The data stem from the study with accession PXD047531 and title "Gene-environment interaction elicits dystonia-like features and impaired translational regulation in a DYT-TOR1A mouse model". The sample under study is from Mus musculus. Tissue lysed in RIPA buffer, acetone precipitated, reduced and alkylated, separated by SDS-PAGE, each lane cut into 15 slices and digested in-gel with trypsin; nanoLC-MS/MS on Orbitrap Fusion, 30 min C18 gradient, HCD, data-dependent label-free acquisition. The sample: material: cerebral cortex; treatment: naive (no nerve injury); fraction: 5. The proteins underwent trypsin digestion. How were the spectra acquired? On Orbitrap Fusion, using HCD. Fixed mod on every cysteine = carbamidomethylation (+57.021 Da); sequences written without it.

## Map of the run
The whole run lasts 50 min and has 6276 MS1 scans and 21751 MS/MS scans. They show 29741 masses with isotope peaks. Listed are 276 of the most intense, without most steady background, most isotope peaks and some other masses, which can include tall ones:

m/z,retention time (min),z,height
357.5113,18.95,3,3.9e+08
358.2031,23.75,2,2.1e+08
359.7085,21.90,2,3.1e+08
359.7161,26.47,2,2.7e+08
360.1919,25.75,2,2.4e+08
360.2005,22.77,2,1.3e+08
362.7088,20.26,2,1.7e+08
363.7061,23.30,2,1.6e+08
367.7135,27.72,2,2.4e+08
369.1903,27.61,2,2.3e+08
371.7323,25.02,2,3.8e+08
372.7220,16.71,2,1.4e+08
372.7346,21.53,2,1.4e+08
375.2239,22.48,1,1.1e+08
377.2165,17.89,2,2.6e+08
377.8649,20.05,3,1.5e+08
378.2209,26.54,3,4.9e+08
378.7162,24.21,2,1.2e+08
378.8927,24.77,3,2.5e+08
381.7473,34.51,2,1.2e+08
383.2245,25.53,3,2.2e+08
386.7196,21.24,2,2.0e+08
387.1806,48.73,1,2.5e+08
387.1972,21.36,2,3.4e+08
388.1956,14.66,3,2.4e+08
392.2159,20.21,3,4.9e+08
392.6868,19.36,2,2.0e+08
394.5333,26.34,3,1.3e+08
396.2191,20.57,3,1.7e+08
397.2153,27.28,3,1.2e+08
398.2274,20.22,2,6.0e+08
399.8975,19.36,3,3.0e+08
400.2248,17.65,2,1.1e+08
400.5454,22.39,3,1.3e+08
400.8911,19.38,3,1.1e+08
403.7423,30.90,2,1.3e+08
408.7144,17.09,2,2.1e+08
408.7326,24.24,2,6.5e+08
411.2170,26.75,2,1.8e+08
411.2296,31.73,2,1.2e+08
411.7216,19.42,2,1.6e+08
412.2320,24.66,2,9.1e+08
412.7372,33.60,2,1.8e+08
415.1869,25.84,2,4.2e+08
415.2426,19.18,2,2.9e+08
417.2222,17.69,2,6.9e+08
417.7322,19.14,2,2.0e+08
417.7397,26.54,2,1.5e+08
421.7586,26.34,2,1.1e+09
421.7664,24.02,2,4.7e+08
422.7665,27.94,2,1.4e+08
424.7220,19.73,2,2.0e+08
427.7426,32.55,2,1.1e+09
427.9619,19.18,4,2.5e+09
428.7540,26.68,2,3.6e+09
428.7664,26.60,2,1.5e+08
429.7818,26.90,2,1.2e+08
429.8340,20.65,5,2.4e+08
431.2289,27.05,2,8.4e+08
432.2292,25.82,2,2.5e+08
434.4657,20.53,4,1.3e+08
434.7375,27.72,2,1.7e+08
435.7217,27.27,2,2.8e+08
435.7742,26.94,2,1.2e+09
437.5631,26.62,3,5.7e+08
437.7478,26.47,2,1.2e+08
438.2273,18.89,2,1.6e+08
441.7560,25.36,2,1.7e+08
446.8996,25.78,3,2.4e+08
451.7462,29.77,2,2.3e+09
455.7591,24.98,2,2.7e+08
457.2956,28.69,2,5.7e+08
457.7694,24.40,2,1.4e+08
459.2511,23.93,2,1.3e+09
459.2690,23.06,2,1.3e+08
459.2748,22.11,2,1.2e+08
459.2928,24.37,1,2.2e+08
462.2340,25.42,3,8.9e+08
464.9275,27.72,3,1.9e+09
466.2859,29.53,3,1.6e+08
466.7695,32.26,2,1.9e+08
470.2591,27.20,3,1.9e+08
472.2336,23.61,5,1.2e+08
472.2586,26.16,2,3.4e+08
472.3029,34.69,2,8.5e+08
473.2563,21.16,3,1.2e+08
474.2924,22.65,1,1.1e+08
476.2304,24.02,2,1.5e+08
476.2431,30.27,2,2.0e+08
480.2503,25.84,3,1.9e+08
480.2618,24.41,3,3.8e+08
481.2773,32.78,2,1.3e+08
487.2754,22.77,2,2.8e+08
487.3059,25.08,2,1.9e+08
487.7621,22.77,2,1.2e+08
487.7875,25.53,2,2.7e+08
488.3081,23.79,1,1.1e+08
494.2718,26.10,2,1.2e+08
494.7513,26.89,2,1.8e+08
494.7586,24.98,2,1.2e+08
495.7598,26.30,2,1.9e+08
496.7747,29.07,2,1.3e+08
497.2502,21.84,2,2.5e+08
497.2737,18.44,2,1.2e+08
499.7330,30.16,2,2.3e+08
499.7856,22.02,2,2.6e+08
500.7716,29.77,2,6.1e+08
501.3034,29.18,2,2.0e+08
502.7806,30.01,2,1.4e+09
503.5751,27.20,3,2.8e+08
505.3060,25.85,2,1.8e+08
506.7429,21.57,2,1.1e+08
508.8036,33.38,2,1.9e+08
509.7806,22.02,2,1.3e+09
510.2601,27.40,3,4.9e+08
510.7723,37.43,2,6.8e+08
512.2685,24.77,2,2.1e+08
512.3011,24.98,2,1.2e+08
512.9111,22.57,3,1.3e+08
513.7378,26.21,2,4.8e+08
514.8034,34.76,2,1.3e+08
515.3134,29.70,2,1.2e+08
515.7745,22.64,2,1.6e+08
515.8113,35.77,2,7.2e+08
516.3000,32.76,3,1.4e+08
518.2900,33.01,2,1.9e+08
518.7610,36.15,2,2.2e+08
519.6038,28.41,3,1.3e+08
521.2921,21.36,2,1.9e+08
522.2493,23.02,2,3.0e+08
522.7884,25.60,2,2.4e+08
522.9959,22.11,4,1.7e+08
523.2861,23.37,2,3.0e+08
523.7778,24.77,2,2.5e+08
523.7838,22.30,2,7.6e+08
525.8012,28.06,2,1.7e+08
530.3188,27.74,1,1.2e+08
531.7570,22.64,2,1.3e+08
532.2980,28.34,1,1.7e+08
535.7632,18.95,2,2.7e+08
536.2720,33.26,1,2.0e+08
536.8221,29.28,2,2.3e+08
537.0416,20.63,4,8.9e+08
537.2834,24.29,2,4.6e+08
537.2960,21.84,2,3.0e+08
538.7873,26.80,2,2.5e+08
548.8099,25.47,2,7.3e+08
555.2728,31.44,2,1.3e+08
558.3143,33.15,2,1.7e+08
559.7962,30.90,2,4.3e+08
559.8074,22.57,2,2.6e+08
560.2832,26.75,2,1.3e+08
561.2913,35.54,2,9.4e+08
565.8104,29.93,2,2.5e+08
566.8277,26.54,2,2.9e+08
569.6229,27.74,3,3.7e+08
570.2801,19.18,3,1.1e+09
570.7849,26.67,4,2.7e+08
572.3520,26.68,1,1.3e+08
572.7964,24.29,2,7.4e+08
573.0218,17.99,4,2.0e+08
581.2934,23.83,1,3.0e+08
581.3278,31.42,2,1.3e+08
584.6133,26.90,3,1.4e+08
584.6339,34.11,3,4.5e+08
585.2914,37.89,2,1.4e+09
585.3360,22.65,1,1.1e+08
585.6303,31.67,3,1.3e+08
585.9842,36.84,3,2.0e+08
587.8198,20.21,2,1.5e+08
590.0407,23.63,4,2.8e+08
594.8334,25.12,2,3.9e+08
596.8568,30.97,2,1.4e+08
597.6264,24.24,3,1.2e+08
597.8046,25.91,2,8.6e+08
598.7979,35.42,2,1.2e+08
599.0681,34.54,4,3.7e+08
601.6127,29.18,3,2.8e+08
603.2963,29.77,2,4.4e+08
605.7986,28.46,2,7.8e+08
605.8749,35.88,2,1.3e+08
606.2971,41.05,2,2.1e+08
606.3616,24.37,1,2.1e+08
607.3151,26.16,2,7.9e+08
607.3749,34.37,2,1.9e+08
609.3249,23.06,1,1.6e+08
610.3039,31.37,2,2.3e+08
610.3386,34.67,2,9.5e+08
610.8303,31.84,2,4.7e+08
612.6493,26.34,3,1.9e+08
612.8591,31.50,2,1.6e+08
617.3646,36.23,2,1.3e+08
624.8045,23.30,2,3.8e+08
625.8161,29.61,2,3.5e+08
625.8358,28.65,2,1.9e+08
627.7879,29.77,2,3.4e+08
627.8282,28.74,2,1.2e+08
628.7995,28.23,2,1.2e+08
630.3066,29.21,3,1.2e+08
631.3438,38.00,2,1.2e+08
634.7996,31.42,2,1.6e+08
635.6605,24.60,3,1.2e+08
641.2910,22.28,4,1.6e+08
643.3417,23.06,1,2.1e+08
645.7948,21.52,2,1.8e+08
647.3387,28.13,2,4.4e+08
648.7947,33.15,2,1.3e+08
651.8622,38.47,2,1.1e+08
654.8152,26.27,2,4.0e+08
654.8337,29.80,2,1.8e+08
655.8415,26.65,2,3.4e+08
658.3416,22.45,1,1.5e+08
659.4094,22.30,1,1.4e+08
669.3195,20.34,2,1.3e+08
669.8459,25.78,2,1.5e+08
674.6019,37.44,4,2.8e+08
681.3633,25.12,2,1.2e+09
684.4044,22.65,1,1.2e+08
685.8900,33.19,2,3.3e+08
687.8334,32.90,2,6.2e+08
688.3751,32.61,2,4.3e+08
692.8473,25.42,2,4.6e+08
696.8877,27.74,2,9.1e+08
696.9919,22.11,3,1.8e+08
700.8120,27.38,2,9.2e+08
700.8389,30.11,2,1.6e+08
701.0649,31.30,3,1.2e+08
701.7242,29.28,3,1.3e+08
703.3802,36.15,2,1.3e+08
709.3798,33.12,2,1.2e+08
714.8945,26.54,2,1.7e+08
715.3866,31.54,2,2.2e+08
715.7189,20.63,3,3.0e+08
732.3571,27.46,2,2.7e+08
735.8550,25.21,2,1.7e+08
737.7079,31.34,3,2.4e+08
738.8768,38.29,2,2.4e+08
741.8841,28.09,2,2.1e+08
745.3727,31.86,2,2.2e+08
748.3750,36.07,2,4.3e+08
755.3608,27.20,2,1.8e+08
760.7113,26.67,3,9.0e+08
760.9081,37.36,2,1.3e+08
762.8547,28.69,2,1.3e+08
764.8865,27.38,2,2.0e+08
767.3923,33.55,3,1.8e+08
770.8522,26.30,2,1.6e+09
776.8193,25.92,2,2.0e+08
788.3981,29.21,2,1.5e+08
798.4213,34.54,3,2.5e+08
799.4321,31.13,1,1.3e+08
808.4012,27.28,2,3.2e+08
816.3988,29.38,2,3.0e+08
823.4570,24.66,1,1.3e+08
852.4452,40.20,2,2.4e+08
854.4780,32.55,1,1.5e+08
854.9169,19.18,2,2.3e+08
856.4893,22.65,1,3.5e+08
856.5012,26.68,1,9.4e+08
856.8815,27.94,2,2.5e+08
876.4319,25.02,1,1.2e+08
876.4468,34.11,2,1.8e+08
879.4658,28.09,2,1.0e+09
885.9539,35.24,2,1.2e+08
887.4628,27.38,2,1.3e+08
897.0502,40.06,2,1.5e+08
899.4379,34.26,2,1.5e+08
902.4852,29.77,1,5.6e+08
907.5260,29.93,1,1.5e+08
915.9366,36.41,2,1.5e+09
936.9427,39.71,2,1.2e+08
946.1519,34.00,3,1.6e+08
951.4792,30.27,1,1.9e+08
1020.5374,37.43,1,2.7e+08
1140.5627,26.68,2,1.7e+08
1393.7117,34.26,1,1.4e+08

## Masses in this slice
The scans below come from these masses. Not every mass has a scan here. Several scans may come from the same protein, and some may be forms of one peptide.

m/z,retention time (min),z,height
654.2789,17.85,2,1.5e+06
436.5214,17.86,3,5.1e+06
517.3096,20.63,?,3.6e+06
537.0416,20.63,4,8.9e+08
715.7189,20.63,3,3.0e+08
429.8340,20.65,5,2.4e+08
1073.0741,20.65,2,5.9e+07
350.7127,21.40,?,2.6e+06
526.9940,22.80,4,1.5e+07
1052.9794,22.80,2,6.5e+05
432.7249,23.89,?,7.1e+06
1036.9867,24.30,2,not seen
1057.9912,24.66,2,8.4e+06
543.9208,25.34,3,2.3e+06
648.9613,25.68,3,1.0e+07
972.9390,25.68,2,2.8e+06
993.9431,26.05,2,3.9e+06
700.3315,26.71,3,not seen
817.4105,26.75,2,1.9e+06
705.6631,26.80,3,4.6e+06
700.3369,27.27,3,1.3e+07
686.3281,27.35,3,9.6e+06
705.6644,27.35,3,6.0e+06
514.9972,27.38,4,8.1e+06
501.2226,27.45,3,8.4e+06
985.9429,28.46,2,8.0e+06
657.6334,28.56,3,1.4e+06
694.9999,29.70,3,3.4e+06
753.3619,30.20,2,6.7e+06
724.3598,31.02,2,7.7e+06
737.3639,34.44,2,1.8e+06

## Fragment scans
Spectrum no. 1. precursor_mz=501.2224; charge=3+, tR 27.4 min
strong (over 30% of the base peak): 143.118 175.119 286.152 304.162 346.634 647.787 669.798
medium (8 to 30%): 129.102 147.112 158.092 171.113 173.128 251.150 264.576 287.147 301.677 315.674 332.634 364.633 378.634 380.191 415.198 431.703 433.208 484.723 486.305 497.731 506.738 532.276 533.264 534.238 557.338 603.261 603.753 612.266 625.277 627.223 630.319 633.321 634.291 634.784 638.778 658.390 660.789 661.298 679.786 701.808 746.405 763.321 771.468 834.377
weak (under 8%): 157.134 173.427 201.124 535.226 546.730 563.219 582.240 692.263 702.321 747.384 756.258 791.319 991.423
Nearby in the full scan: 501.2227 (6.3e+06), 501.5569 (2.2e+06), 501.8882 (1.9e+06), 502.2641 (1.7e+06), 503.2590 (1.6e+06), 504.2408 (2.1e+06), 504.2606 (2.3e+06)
Explained peaks: {"175.119": "y1", "304.162": "y2", "286.152": "y2-H2O", "143.118": "a2", "669.798": "y12-CH4SO++", "633.321": "y5", "433.208": "y3", "532.276": "y4", "415.198": "y3-H2O", "171.113": "b2", "746.405": "y6", "158.092": "y1-NH3", "701.808": "y12++", "627.223": "b6", "756.258": "b7", "563.219": "b6-CH4SO", "692.263": "b7-CH4SO"}
Leading candidate: VAGM[Oxidation]DVELTVEER plus a calcium ion in place of two protons (+37.947 Da), site not determined, 90%
From: 14-3-3 protein epsilon (Ywhae, P62259)

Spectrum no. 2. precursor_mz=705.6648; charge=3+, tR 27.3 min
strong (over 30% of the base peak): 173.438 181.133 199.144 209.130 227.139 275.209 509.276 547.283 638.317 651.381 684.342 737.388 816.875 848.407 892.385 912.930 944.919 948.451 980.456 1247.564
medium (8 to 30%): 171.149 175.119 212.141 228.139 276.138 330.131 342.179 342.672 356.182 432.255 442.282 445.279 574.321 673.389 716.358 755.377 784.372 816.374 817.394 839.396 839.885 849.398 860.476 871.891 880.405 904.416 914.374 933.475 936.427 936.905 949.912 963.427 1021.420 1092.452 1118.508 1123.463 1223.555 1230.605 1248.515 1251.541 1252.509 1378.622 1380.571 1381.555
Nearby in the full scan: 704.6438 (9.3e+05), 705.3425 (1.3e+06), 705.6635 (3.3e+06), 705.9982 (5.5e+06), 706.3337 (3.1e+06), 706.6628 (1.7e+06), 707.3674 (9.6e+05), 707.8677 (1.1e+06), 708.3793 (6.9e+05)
Explained peaks: {"199.144": "a2", "912.930": "y15-CH4SO++", "227.139": "b2", "948.451": "y16-CH4SO++", "944.919": "y15++", "1247.564": "b10", "980.456": "y16++", "848.407": "y14-CH4SO++", "209.130": "b2-H2O", "638.317": "y5", "275.209": "y2", "737.388": "y6", "816.875": "y13++ 13C", "509.276": "y4", "784.372": "y13-CH4SO++", "574.321": "y5-CH4SO", "445.279": "y4-CH4SO", "880.405": "y14++", "673.389": "y6-CH4SO", "816.374": "y13++", "933.475": "y8-CH4SO", "1118.508": "b9", "356.182": "b3", "871.891": "y14-NH3++"}
Leading candidate: [Acetyl]-LAEQAERYDEMVESM[Oxidation]KK, 70%
From: 14-3-3 protein epsilon (Ywhae, P62259), if the peptide is right

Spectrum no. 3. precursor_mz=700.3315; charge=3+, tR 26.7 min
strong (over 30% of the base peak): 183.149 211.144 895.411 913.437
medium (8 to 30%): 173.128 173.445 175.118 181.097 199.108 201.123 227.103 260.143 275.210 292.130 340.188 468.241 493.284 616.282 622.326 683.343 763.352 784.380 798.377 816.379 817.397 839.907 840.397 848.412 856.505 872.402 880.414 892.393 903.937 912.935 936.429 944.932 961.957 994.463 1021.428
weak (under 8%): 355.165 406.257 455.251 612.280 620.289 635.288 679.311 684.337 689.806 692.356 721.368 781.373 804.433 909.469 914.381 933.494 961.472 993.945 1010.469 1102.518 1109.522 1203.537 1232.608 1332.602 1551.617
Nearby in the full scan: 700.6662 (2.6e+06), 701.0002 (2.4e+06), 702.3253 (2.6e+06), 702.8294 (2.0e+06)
Explained peaks: {"183.149": "a2", "211.144": "b2", "913.437": "y15-CH4SO++ 13C", "912.935": "y15-CH4SO++", "944.932": "y15++", "275.210": "y2", "784.380": "y13-CH4SO++", "493.284": "y4", "880.414": "y14++", "816.379": "y13++", "340.188": "b3", "848.412": "y14-CH4SO++", "622.326": "y5", "616.282": "b10++", "468.241": "b4", "936.429": "y15-NH3++", "804.433": "y7-CH4SO", "689.806": "b11++", "1102.518": "b9", "406.257": "y3"}
Leading candidate: [Delta:H(2)C(2)]-LAEQAERYDEM[Oxidation]VESMKK, 85%
From: 14-3-3 protein epsilon (Ywhae, P62259)

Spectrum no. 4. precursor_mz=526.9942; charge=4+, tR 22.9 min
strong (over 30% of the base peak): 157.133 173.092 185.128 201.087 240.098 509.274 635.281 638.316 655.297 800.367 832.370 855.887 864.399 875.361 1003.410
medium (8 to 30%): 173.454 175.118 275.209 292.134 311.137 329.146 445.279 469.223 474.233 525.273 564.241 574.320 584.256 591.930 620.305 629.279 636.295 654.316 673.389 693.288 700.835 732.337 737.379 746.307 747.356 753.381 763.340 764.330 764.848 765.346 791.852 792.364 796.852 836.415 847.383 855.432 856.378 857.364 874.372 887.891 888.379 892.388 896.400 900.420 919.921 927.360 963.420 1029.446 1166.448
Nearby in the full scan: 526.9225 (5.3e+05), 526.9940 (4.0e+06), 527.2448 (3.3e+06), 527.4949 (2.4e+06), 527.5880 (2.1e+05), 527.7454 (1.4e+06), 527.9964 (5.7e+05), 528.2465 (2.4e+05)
Explained peaks: {"157.133": "a2", "800.367": "y13-CH4SO++", "832.370": "y13++", "185.128": "b2", "638.316": "y5", "864.399": "y14-CH4SO++", "509.274": "y4", "574.320": "y5-CH4SO", "896.400": "y14++", "275.209": "y2", "887.891": "y14-NH3++", "737.379": "y6", "445.279": "y4-CH4SO", "765.346": "y12-CH4SO++ 13C", "620.305": "y5-H2O", "764.848": "y12-CH4SO++", "329.146": "AEQ internal", "564.241": "y9-NH3++", "900.420": "y7", "836.415": "y7-CH4SO", "673.389": "y6-CH4SO", "796.852": "y12++", "311.137": "AEQ-H2O internal", "1029.446": "y8", "732.337": "y11++"}
Leading candidate: LAEQAERYDEM[Dioxidation]VESM[Oxidation]KK, 90%
From: 14-3-3 protein epsilon (Ywhae, P62259)

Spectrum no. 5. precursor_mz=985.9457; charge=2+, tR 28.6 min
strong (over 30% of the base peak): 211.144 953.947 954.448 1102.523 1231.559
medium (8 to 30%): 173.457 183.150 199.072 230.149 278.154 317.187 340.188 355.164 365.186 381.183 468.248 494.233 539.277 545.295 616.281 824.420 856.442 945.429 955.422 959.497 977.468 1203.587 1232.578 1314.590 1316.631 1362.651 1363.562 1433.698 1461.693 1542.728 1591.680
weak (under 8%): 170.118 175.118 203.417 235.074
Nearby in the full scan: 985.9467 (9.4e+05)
Against scan 3, this peptide measures about 128.10 Da lighter. Recurring here: that scan's b2, b3, b4, b9 and b10++. Moved by the same mass: that scan's y3 to 278.154 (y2 here), y4 to 365.186 (y3 here), y5 to 494.233 (y4 here).
Explained peaks: {"954.448": "precursor-CH4SO++ 13C", "953.947": "precursor-CH4SO++", "1231.559": "b10", "1102.523": "b9", "211.144": "b2", "616.281": "b10++", "365.186": "y3", "183.150": "a2", "278.154": "y2", "340.188": "b3", "494.233": "y4", "1314.590": "b11-CH4SO", "468.248": "b4", "824.420": "b7", "539.277": "b5"}
Leading candidate: [Delta:H(2)C(2)]-LAEQAERYDEM[Oxidation]VESMK, 90%
From: 14-3-3 protein epsilon (Ywhae, P62259)

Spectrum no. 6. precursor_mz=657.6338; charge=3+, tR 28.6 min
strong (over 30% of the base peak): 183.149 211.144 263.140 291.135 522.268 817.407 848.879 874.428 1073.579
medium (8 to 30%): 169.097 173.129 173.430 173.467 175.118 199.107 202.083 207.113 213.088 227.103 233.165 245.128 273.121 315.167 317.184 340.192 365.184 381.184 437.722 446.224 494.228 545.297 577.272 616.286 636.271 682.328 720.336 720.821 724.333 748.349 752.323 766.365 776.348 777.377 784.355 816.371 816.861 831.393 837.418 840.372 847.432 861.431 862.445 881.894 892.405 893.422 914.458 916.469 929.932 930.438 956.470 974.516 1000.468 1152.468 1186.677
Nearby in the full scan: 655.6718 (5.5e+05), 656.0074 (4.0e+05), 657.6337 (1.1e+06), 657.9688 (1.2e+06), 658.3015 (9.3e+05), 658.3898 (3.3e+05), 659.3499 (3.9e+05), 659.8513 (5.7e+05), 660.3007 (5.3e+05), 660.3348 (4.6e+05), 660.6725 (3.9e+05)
Explained peaks: {"183.149": "a2", "211.144": "b2", "616.286": "b10++", "784.355": "y13-CH4SO++", "816.371": "y13++", "340.192": "b3", "365.184": "y3", "494.228": "y4", "752.323": "y12++"}
Leading candidate: [Delta:H(2)C(2)]-LAEQAERYDEM[Oxidation]VESMK, 35%
From: 14-3-3 protein epsilon (Ywhae, P62259), if the peptide is right

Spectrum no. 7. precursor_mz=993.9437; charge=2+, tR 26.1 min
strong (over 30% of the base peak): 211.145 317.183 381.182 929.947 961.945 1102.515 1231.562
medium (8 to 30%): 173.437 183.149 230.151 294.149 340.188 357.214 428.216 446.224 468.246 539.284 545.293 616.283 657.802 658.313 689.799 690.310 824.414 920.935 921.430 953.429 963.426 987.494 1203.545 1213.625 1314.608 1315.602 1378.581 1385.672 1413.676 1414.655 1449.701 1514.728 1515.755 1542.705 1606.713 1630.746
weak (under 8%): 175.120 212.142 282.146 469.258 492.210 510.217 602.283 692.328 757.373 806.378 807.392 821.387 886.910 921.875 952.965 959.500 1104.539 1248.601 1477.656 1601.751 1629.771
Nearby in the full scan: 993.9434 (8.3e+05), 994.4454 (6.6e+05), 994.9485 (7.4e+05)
Explained peaks: {"961.945": "precursor-CH4SO++", "317.183": "y3-CH4SO", "381.182": "y3", "689.799": "b11++", "446.224": "y4-CH4SO", "294.149": "y2", "230.151": "y2-CH4SO", "1606.713": "b13", "1378.581": "b11", "545.293": "y5-CH4SO", "1477.656": "b12", "510.217": "y4", "492.210": "y4-H2O"}
Leading candidate: [Acetyl]-LAEQAERYDEMVESM[Oxidation]K, 30%
From: 14-3-3 protein epsilon (Ywhae, P62259), if the peptide is right

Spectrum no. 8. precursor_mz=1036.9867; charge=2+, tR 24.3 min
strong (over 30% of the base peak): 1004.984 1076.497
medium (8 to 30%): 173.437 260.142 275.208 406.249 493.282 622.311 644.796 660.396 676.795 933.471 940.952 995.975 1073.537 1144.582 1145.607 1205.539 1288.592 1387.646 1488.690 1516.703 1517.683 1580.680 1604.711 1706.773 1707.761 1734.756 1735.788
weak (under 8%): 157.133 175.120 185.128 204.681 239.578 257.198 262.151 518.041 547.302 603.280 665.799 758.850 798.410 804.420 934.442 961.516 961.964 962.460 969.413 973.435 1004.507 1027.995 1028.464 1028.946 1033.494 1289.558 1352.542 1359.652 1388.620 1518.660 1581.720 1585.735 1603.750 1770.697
Against scan 3, this peptide measures about 26.01 Da lighter. The peaks in common include that scan's y2, y3, y4 and y5. Moved by the same mass, divided by the ion's charge: that scan's b2 to 185.128, b9 to 1076.497, b10++ to 603.280, b11++ to 676.795.
Explained peaks: {"1004.984": "precursor-CH4SO++", "1076.497": "b9", "275.208": "y2", "493.282": "y4", "1205.539": "b10", "1734.756": "b15-CH4SO", "406.249": "y3", "622.311": "y5", "1387.646": "b12-CH4SO", "933.471": "y8-CH4SO", "676.795": "b11++", "1580.680": "b13", "185.128": "b2", "1028.464": "precursor-NH3++", "1027.995": "precursor-H2O++", "603.280": "b10++", "798.410": "b7", "257.198": "y2-H2O", "157.133": "a2"}
Leading candidate: LAEQAERYDEM[Oxidation]VESMKK, 99%
From: 14-3-3 protein epsilon (Ywhae, P62259)

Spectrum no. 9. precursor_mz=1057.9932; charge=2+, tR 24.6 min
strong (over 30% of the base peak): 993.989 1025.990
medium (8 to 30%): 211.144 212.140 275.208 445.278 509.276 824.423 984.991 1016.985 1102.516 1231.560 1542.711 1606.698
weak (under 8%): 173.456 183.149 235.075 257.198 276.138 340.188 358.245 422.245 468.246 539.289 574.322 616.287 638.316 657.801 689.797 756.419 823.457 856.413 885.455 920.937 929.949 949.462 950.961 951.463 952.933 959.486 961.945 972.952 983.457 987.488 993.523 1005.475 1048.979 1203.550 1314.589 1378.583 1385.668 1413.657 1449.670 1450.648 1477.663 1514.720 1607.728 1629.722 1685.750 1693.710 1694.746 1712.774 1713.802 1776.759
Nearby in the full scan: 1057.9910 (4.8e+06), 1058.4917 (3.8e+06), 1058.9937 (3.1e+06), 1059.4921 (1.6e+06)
Explained peaks: {"1025.990": "precursor-CH4SO++", "1542.711": "y12-H2O", "445.278": "y4-CH4SO", "275.208": "y2", "509.276": "y4", "1606.698": "b13", "1413.657": "y11-H2O", "689.797": "b11++", "358.245": "y3-CH4SO", "1776.759": "b15-CH4SO", "574.322": "y5-CH4SO", "1378.583": "b11", "1477.663": "b12", "1449.670": "a12", "638.316": "y5", "257.198": "y2-H2O", "1048.979": "precursor-H2O++", "422.245": "y3", "1693.710": "b14"}
Leading candidate: [Acetyl]-LAEQAERYDEMVESM[Oxidation]KK, 30%
From: 14-3-3 protein epsilon (Ywhae, P62259), if the peptide is right

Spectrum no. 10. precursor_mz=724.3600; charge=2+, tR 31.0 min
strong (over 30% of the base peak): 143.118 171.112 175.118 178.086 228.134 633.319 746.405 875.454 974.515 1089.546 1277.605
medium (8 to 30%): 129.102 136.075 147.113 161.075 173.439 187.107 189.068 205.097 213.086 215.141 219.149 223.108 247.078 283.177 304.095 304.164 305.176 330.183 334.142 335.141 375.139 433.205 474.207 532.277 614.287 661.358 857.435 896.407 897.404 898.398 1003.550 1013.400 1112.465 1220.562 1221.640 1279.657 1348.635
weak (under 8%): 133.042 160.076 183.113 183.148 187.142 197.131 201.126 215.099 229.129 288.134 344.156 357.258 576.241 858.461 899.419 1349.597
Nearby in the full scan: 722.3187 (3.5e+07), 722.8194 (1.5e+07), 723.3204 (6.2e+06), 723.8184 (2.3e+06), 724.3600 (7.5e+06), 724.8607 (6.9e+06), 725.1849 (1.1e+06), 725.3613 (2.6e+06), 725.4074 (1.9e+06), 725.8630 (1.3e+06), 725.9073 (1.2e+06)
Relative to scan 1, the neutral mass is about 53.94 Da lighter. The peaks in common include that scan's b2, y1, y2, y3, y4, y5 and y6.
Explained peaks: {"875.454": "y7", "228.134": "b3", "1089.546": "y9", "746.405": "y6", "974.515": "y8", "633.319": "y5", "1277.605": "y11", "143.118": "a2", "171.112": "b2", "175.118": "y1", "304.164": "y2", "304.095": "GMD internal", "532.277": "y4", "161.075": "GM-CO internal", "474.207": "b5", "1348.635": "y12", "433.205": "y3", "857.435": "y7-H2O", "189.068": "GM internal", "201.126": "TV internal", "183.113": "TV-H2O internal"}
Leading candidate: VAGMDVELTVEER, 99%
From: 14-3-3 protein epsilon (Ywhae, P62259)

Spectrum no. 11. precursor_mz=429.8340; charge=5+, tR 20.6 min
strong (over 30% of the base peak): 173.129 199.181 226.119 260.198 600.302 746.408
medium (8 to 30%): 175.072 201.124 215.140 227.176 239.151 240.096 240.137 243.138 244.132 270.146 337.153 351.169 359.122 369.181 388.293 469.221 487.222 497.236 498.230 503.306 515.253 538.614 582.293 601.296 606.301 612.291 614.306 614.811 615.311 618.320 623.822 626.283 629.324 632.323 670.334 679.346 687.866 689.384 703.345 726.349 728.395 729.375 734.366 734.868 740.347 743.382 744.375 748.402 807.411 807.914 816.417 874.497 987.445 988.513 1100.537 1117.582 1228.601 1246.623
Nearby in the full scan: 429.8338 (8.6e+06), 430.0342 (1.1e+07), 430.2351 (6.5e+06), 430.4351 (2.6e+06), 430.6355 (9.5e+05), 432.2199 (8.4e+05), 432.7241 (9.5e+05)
Explained peaks: {"173.129": "IS-CO internal", "199.181": "a2", "746.408": "y7", "260.198": "y2", "743.382": "y13-NH3++", "388.293": "y3", "689.384": "y6", "175.072": "SS internal", "687.866": "y12++", "201.124": "IS internal", "615.311": "y11-NH3++", "807.914": "y14-NH3++", "807.411": "y14-H2O++", "244.132": "DK internal", "816.417": "y14++", "227.176": "b2", "614.811": "y11-H2O++", "729.375": "y7-NH3", "728.395": "y7-H2O", "874.497": "y8", "1246.623": "y11", "679.346": "y12-NH3++", "623.822": "y11++", "359.122": "GGED internal", "748.402": "b14-H2O++", "1117.582": "y10", "629.324": "b17+++"}
Leading candidate: IISSIEQKEENKGGEDKLK, 99%
From: 14-3-3 protein epsilon (Ywhae, P62259)

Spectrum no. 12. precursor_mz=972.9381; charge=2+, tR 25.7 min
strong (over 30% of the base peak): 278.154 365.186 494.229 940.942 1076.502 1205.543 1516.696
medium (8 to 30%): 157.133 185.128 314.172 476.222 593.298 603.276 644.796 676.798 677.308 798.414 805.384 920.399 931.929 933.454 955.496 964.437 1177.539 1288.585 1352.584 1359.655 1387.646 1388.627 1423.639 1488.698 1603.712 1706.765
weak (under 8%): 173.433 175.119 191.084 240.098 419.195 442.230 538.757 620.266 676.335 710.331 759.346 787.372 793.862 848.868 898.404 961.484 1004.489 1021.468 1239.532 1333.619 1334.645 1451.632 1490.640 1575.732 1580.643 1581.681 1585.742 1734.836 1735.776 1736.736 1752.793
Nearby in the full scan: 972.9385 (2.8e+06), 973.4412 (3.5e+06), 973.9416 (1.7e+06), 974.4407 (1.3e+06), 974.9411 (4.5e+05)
Compared with scan 5, the neutral mass is about 26.02 Da lighter. Recurring here: scan 5's y2, y3 and y4. Shifted by that mass: that scan's b2 to 185.128, b3 to 314.172, b4 to 442.230, b7 to 798.414, b9 to 1076.502.
Explained peaks: {"940.942": "precursor-CH4SO++", "365.186": "y3", "1076.502": "b9", "1205.543": "b10", "278.154": "y2", "494.229": "y4", "1516.696": "b13-CH4SO", "1288.585": "b11-CH4SO", "185.128": "b2", "603.276": "b10++", "676.798": "b11++", "1387.646": "b12-CH4SO", "476.222": "y4-H2O", "1352.584": "b11", "798.414": "b7", "157.133": "a2", "593.298": "y5", "314.172": "b3", "805.384": "y7-CH4SO", "920.399": "y8-CH4SO", "442.230": "b4", "961.484": "b8", "676.335": "y6-CH4SO", "538.757": "b9++"}
Leading candidate: LAEQAERYDEM[Oxidation]VESMK, 99%
From: 14-3-3 protein epsilon (Ywhae, P62259)

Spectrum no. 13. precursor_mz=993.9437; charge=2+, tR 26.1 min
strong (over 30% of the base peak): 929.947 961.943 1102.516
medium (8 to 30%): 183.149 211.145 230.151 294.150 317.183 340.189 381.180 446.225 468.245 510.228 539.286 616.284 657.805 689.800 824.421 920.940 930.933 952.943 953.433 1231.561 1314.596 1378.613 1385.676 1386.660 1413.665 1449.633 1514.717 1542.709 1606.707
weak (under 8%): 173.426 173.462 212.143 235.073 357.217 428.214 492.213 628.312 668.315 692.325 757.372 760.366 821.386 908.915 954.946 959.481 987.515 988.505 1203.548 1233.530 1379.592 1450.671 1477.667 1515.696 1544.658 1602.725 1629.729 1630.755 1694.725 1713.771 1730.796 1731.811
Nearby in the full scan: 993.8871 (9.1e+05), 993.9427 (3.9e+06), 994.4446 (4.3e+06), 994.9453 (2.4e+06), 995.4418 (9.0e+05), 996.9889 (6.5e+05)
Explained peaks: {"961.943": "precursor-CH4SO++", "317.183": "y3-CH4SO", "381.180": "y3", "689.800": "b11++", "230.151": "y2-CH4SO", "446.225": "y4-CH4SO", "294.150": "y2", "1378.613": "b11", "1606.707": "b13", "510.228": "y4", "1477.667": "b12", "492.213": "y4-H2O"}
Leading candidate: [Acetyl]-LAEQAERYDEMVESM[Oxidation]K, 30%
From: 14-3-3 protein epsilon (Ywhae, P62259), if the peptide is right

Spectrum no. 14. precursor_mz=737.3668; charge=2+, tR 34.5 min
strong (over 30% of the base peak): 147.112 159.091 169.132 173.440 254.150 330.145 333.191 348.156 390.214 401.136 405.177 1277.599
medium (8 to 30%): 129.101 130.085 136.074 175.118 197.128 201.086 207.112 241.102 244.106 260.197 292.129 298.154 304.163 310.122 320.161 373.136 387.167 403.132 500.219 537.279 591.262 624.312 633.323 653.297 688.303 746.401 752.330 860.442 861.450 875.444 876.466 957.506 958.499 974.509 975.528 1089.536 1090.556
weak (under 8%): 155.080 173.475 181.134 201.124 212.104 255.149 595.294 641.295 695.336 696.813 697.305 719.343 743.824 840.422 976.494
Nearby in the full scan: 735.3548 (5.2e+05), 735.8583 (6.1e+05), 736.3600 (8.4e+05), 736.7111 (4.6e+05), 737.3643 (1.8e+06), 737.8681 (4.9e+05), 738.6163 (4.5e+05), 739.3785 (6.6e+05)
Compared with scan 10, this peptide measures about 26.01 Da heavier. Shared peaks include that scan's y1, y2, y5, y6, y7, y8, y9 and y11. Moved by the same mass: that scan's b2 to 197.128, b3 to 254.150, b5 to 500.219.
Explained peaks: {"254.150": "b3", "169.132": "a2", "1277.599": "y11", "1089.536": "y9", "197.128": "b2", "974.509": "y8", "875.444": "y7", "175.118": "y1", "500.219": "b5", "746.401": "y6", "304.163": "y2", "633.323": "y5"}
Leading candidate: [Delta:H(2)C(2)]-VAGMDVELTVEER, 85%
From: 14-3-3 protein epsilon (Ywhae, P62259)

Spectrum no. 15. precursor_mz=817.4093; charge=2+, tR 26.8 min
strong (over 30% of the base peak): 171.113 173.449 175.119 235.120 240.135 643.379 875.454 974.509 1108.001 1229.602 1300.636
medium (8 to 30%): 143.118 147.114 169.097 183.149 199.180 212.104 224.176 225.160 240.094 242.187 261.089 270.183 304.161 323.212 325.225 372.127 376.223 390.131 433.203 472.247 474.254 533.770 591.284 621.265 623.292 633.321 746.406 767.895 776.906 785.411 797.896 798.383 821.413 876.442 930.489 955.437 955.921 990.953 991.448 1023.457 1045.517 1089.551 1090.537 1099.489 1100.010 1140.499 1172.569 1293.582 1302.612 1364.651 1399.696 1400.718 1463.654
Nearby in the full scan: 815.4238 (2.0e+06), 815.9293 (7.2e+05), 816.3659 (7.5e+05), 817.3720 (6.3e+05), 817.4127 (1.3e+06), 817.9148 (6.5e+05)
Compared with scan 1, this peptide measures about 132.16 Da heavier. The peaks in common include scan 1's y1, y2, y3, y5 and y6.
Explained peaks: {"1300.636": "y12-CH4SO", "1229.602": "y11-CH4SO", "974.509": "y8", "175.119": "y1", "875.454": "y7", "1364.651": "y12", "1089.551": "y9", "304.161": "y2", "746.406": "y6", "785.411": "precursor-CH4SO++", "633.321": "y5", "143.118": "a1", "1293.582": "y11", "270.183": "b2", "433.203": "y3", "242.187": "a2", "323.212": "b3-H2O"}
Leading candidate: K[Acetyl]VAGM[Oxidation]DVELTVEER, 60%; or [Acetyl]-KVAGM[Oxidation]DVELTVEER, 40%
The fragments leave the site open.
From: 14-3-3 protein epsilon (Ywhae, P62259)

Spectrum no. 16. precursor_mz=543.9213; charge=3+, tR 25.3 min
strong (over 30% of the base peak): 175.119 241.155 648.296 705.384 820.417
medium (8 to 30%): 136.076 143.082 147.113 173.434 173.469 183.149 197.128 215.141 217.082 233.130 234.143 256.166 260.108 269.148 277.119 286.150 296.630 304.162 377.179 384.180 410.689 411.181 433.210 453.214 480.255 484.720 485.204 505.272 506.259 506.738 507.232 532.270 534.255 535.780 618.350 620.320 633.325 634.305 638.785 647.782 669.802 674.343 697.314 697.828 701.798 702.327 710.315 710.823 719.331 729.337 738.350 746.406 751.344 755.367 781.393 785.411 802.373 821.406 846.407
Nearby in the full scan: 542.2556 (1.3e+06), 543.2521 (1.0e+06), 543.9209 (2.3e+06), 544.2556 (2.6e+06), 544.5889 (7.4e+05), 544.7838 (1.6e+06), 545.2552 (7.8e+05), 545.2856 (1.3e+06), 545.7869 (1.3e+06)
Relative to scan 1, this peptide measures about 128.10 Da heavier. The peaks in common include scan 1's y1, y2, y3, y4, y5, y6 and y12++.
Explained peaks: {"175.119": "y1", "669.802": "y12-CH4SO++", "506.738": "y8++", "304.162": "y2", "633.325": "y5", "286.150": "y2-H2O", "719.331": "y13-CH4SO++", "532.270": "y4", "746.406": "y6", "701.798": "y12++", "751.344": "y13++", "433.210": "y3"}
Leading candidate: KVAGM[Oxidation]DVELTVEER, carrying a calcium ion in place of two protons (+37.947 Da) at an undetermined site, 90%
From: 14-3-3 protein epsilon (Ywhae, P62259)

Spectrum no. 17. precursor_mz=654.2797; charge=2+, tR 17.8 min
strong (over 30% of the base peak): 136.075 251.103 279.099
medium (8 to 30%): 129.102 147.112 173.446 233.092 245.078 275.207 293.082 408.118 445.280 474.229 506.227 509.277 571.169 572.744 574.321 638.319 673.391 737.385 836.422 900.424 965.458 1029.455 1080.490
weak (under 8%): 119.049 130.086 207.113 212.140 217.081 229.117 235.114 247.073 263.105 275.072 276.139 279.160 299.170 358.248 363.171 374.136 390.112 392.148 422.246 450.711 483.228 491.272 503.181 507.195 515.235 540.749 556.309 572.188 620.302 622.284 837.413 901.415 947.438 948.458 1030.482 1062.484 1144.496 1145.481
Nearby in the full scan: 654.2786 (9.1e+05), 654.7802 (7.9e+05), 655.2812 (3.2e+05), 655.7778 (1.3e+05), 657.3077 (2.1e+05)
Relative to scan 4, this peptide measures about 797.40 Da lighter. Shared peaks include that scan's y2, y4, y5, y6, y7 and y8.
Explained peaks: {"136.075": "imm(Y)", "279.099": "b2", "251.103": "a2", "1080.490": "y9-CH4SO", "509.277": "y4", "836.422": "y7-CH4SO", "638.319": "y5", "129.102": "y1-H2O", "673.391": "y6-CH4SO", "965.458": "y8-CH4SO", "737.385": "y6", "574.321": "y5-CH4SO", "445.280": "y4-CH4SO", "293.082": "EM[Dioxidation] internal", "506.227": "y8-H2O++", "245.078": "DE internal", "900.424": "y7", "571.169": "b4", "1029.455": "y8", "275.207": "y2", "572.744": "y9++", "147.112": "y1", "1144.496": "y9", "515.235": "y8++", "422.246": "y3", "275.072": "EM[Dioxidation]-H2O internal", "217.081": "ES internal", "450.711": "y7++", "130.086": "y1-NH3", "620.302": "y5-H2O", "374.136": "EM[Dioxidation]V-H2O internal", "392.148": "EM[Dioxidation]V internal", "276.139": "M[Oxidation]K internal", "540.749": "y9-CH4SO++", "363.171": "SM[Oxidation]K internal", "229.117": "VE internal", "263.105": "M[Dioxidation]V internal", "491.272": "y4-H2O"}
Leading candidate: YDEM[Dioxidation]VESM[Oxidation]KK, 90%
From: 14-3-3 protein epsilon (Ywhae, P62259)

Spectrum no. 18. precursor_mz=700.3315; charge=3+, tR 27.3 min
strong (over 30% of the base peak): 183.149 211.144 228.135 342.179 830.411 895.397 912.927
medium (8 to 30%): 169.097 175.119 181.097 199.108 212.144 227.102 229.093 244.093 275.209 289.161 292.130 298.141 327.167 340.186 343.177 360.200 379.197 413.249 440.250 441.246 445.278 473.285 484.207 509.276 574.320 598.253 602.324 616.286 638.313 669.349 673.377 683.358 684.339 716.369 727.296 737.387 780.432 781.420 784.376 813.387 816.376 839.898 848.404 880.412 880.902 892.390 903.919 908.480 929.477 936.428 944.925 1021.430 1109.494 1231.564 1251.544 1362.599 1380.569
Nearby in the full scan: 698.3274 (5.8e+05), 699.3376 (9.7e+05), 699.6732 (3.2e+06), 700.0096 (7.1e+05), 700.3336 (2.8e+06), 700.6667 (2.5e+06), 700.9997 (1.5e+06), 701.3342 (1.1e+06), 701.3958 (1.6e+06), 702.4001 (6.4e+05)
The same precursor as scan 3. A modification may sit on another residue here, which would move the fragments between the two sites. Recurring here: scan 3's b2, b3, b10++, y2, y13++, y14++ and y15++.
Explained peaks: {"183.149": "a2", "211.144": "b2", "912.927": "y15-CH4SO++", "848.404": "y14-CH4SO++", "944.925": "y15++", "1231.564": "b10", "340.186": "b3", "784.376": "y13-CH4SO++", "816.376": "y13++", "638.313": "y5", "275.209": "y2", "737.387": "y6", "509.276": "y4", "445.278": "y4-CH4SO", "880.412": "y14++", "574.320": "y5-CH4SO", "616.286": "b10++", "1362.599": "b11"}
Leading candidate: [Delta:H(2)C(2)]-LAEQAERYDEMVESM[Oxidation]KK, 80%
From: 14-3-3 protein epsilon (Ywhae, P62259), if the peptide is right

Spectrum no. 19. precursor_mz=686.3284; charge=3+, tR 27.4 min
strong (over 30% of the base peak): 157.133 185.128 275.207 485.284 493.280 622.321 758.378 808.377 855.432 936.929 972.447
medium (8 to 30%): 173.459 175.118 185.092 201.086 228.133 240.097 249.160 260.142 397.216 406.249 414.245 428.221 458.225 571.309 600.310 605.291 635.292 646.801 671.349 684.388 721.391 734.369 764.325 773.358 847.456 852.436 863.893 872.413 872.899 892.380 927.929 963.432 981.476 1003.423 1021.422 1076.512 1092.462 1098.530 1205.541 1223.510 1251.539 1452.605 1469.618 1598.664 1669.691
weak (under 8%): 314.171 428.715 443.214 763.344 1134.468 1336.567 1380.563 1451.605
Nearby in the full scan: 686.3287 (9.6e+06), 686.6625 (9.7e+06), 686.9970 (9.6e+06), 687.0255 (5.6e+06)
Compared with scan 8, the neutral mass is about 16.00 Da lighter. Shared peaks include scan 8's b2, b9, b10, y2, y3, y4 and y5.
Explained peaks: {"157.133": "a2", "185.128": "b2", "936.929": "y15++", "972.447": "y16++", "275.207": "y2", "808.377": "y13++", "493.280": "y4", "622.321": "y5", "721.391": "y6", "872.413": "y14++", "963.432": "y16-H2O++", "1205.541": "b10", "260.142": "MK internal", "927.929": "y15-H2O++", "406.249": "y3", "863.893": "y14-NH3++", "852.436": "y7", "201.086": "AE internal", "981.476": "y8", "605.291": "y5-NH3", "1076.512": "b9", "314.171": "b3"}
Leading candidate: LAEQAERYDEMVESMKK, 99%
From: 14-3-3 protein epsilon (Ywhae, P62259)
Probably co-isolated: YIKDDVILNEPSADAPAAR, charge 3, m/z 686.69; its peaks: y1 175.118, y4 414.245, y5 485.284, y6 600.310, y7 671.349, b6 734.369, y8 758.378, b7 847.456, y9 855.432

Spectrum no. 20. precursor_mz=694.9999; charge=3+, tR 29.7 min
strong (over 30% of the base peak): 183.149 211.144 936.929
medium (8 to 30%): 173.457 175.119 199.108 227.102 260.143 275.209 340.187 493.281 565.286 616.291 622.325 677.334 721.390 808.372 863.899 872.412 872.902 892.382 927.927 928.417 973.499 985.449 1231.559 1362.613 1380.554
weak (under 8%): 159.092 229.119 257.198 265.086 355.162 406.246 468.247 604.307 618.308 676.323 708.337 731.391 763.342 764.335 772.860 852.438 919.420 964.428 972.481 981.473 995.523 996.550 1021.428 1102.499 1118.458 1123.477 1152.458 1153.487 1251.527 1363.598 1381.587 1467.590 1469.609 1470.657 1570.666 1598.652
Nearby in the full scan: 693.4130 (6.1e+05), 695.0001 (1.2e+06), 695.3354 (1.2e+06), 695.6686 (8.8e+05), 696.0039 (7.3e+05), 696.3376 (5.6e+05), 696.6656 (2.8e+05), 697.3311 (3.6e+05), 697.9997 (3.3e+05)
Relative to scan 3, this peptide measures about 15.99 Da lighter. Shared peaks include scan 3's b2, b3, b4, b10++, y2, y3, y4 and y5. Shifted by that mass, divided by the ion's charge: that scan's y13++ to 808.372, y14++ to 872.412, y15++ to 936.929.
Explained peaks: {"183.149": "a2", "211.144": "b2", "936.929": "y15++", "275.209": "y2", "872.412": "y14++", "808.372": "y13++", "616.291": "b10++", "493.281": "y4", "863.899": "y14-NH3++", "622.325": "y5", "1231.559": "b10", "340.187": "b3", "260.143": "MK internal", "1362.613": "b11", "721.390": "y6", "928.417": "y15-NH3++", "927.927": "y15-H2O++", "852.438": "y7", "981.473": "y8", "772.860": "y12++", "764.335": "y12-NH3++", "468.247": "b4", "406.246": "y3", "604.307": "y5-H2O", "708.337": "y11++", "257.198": "y2-H2O", "229.119": "VE internal"}
Leading candidate: [Delta:H(2)C(2)]-LAEQAERYDEMVESMKK, 80%
From: 14-3-3 protein epsilon (Ywhae, P62259), if the peptide is right

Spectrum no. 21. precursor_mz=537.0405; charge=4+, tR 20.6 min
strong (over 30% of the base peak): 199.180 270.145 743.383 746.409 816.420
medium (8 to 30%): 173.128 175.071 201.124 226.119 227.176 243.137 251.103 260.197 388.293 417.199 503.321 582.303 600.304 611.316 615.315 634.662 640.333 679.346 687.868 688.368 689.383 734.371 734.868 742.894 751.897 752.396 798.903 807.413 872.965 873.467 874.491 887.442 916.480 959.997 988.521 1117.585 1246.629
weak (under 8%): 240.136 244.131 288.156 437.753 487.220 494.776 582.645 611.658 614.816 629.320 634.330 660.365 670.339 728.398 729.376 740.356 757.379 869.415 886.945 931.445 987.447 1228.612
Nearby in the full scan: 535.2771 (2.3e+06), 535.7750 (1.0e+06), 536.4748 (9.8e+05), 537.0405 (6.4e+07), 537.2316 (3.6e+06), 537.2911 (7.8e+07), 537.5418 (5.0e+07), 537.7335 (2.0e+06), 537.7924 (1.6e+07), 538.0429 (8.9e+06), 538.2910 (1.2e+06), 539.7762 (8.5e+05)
Same neutral mass as scan 11, at another charge and at about the same time. Shared peaks include scan 11's y3, y6, y7, y8, y10, y11, y12++ and y14++.
Explained peaks: {"199.180": "a2", "746.409": "y7", "816.420": "y14++", "270.145": "ISS-H2O internal", "743.383": "y13-NH3++", "173.128": "IS-CO internal", "807.413": "y14-H2O++", "873.467": "y15++ 13C", "688.368": "y12++ 13C", "227.176": "b2", "640.333": "y17+++", "388.293": "y3", "687.868": "y12++", "872.965": "y15++", "689.383": "y6", "260.197": "y2", "175.071": "SS internal", "959.997": "y17++", "874.491": "y8", "916.480": "y16++", "1246.629": "y11", "582.303": "y15+++", "201.124": "IS internal", "752.396": "y13++ 13C", "751.897": "y13++", "742.894": "y13-H2O++", "611.316": "y16+++", "615.315": "y11-NH3++", "679.346": "y12-NH3++", "417.199": "SSIE internal", "1117.585": "y10", "503.321": "y4", "288.156": "ISS internal", "244.131": "DK internal", "494.776": "y9++", "629.320": "b17+++", "728.398": "y7-H2O", "1228.612": "y11-H2O", "729.376": "y7-NH3", "437.753": "y8++", "614.816": "y11-H2O++"}
Leading candidate: IISSIEQKEENKGGEDKLK, 99%
From: 14-3-3 protein epsilon (Ywhae, P62259)

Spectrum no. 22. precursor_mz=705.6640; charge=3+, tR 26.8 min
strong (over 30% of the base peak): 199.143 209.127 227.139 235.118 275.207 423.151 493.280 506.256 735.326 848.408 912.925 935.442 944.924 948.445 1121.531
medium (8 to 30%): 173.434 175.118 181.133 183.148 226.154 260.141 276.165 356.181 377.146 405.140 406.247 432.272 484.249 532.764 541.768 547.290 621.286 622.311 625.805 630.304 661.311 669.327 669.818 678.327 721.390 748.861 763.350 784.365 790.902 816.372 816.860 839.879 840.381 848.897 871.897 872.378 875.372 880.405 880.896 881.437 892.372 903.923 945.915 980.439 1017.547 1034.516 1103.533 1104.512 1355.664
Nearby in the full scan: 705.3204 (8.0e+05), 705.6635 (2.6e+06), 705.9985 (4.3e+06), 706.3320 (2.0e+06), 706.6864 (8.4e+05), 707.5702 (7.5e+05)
Relative to scan 8, the neutral mass is about 42.01 Da heavier. The peaks in common include that scan's y2, y3 and y4. Moved by the same mass: that scan's b2 to 227.139.
Explained peaks: {"199.143": "a2", "912.925": "y15-CH4SO++", "848.408": "y14-CH4SO++", "227.139": "b2", "948.445": "y16-CH4SO++", "275.207": "y2", "209.127": "b2-H2O", "493.280": "y4", "944.924": "y15++", "816.372": "y13++", "980.439": "y16++", "356.181": "b3", "880.405": "y14++", "406.247": "y3", "721.390": "y6"}
Leading candidate: [Acetyl]-LAEQAERYDEM[Oxidation]VESMKK, 85%
From: 14-3-3 protein epsilon (Ywhae, P62259)

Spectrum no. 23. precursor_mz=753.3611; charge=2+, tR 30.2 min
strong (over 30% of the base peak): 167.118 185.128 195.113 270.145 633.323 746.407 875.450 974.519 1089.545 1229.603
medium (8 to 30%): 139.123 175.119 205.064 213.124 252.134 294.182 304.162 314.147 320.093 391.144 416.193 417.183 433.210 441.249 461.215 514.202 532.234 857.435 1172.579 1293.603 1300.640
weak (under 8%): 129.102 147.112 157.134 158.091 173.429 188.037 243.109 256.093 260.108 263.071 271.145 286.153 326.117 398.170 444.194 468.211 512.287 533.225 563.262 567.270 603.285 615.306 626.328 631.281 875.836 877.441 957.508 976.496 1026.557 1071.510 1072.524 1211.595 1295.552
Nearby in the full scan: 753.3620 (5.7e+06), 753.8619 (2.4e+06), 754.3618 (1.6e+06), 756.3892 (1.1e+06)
Against scan 1, the neutral mass is about 4.06 Da heavier. The peaks in common include that scan's y1, y2, y3, y5 and y6. Shifted by that mass: that scan's b6 to 631.281.
Explained peaks: {"875.450": "y7", "1229.603": "y11-CH4SO", "195.113": "b2-H2O", "1089.545": "y9", "746.407": "y6", "633.323": "y5", "974.519": "y8", "185.128": "a2", "270.145": "b3", "175.119": "y1", "304.162": "y2", "320.093": "GM[Oxidation]D internal", "433.210": "y3", "1293.603": "y11", "213.124": "b2", "252.134": "b3-H2O", "857.435": "y7-H2O", "1300.640": "y12-CH4SO", "417.183": "b4", "205.064": "GM[Oxidation] internal", "1172.579": "y10-CH4SO", "514.202": "b5-H2O", "286.153": "y2-H2O", "263.071": "M[Oxidation]D internal", "615.306": "y5-H2O", "631.281": "b6", "158.091": "y1-NH3", "1072.524": "y9-NH3", "603.285": "a6", "468.211": "b5-CH4SO"}
Leading candidate: [Acetyl]-VAGM[Oxidation]DVELTVEER, 85%
From: 14-3-3 protein epsilon (Ywhae, P62259)

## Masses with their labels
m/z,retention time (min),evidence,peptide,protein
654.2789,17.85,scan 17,YDEM[Dioxidation]VESM[Oxidation]KK,Ywhae
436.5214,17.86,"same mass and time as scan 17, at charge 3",YDEM[Dioxidation]VESM[Oxidation]KK,Ywhae
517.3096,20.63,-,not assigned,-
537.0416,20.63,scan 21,IISSIEQKEENKGGEDKLK,Ywhae
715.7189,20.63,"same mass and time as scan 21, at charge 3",IISSIEQKEENKGGEDKLK,Ywhae
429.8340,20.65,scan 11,IISSIEQKEENKGGEDKLK,Ywhae
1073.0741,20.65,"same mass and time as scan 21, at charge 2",IISSIEQKEENKGGEDKLK,Ywhae
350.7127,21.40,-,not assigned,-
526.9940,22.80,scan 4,LAEQAERYDEM[Dioxidation]VESM[Oxidation]KK,Ywhae
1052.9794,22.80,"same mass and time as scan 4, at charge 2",LAEQAERYDEM[Dioxidation]VESM[Oxidation]KK,Ywhae
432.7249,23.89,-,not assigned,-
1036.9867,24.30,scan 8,LAEQAERYDEM[Oxidation]VESMKK,Ywhae
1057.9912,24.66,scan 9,[Acetyl]-LAEQAERYDEMVESM[Oxidation]KK (only a guess),"Ywhae, if the peptide is right"
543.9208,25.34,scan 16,KVAGM[Oxidation]DVELTVEER with a calcium ion in place of two protons (+37.947 Da) (unlocalised),Ywhae
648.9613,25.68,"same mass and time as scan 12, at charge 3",LAEQAERYDEM[Oxidation]VESMK,Ywhae
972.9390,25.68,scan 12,LAEQAERYDEM[Oxidation]VESMK,Ywhae
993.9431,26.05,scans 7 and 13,[Acetyl]-LAEQAERYDEMVESM[Oxidation]K (only a guess),"Ywhae, if the peptide is right"
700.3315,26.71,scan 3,[Delta:H(2)C(2)]-LAEQAERYDEM[Oxidation]VESMKK,Ywhae
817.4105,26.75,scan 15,K[Acetyl]VAGM[Oxidation]DVELTVEER (site uncertain),Ywhae
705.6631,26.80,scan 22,[Acetyl]-LAEQAERYDEM[Oxidation]VESMKK,Ywhae
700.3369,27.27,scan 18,[Delta:H(2)C(2)]-LAEQAERYDEMVESM[Oxidation]KK (uncertain),"Ywhae, if the peptide is right"
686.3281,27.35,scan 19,LAEQAERYDEMVESMKK,Ywhae
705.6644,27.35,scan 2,[Acetyl]-LAEQAERYDEMVESM[Oxidation]KK (uncertain),"Ywhae, if the peptide is right"
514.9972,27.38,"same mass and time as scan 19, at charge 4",LAEQAERYDEMVESMKK,Ywhae
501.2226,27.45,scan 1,VAGM[Oxidation]DVELTVEER + a calcium ion in place of two protons (+37.947 Da) (site open),Ywhae
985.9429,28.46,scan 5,[Delta:H(2)C(2)]-LAEQAERYDEM[Oxidation]VESMK,Ywhae
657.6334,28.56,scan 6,[Delta:H(2)C(2)]-LAEQAERYDEM[Oxidation]VESMK (only a guess),"Ywhae, if the peptide is right"
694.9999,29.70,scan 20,[Delta:H(2)C(2)]-LAEQAERYDEMVESMKK (uncertain),"Ywhae, if the peptide is right"
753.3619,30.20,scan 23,[Acetyl]-VAGM[Oxidation]DVELTVEER,Ywhae
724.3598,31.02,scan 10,VAGMDVELTVEER,Ywhae
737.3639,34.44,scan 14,[Delta:H(2)C(2)]-VAGMDVELTVEER,Ywhae

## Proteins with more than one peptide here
- Scans 1, 3, 4, 5, 8, 10, 11, 12, 14, 15, 16, 17, 19, 21, 22 and 23: 6 peptides of 14-3-3 protein epsilon (Ywhae, P62259). These scans cover residues 13-42 and 62-80 of its 255 residues. Scans 2, 6, 7, 9, 13, 18 and 20 may belong here too.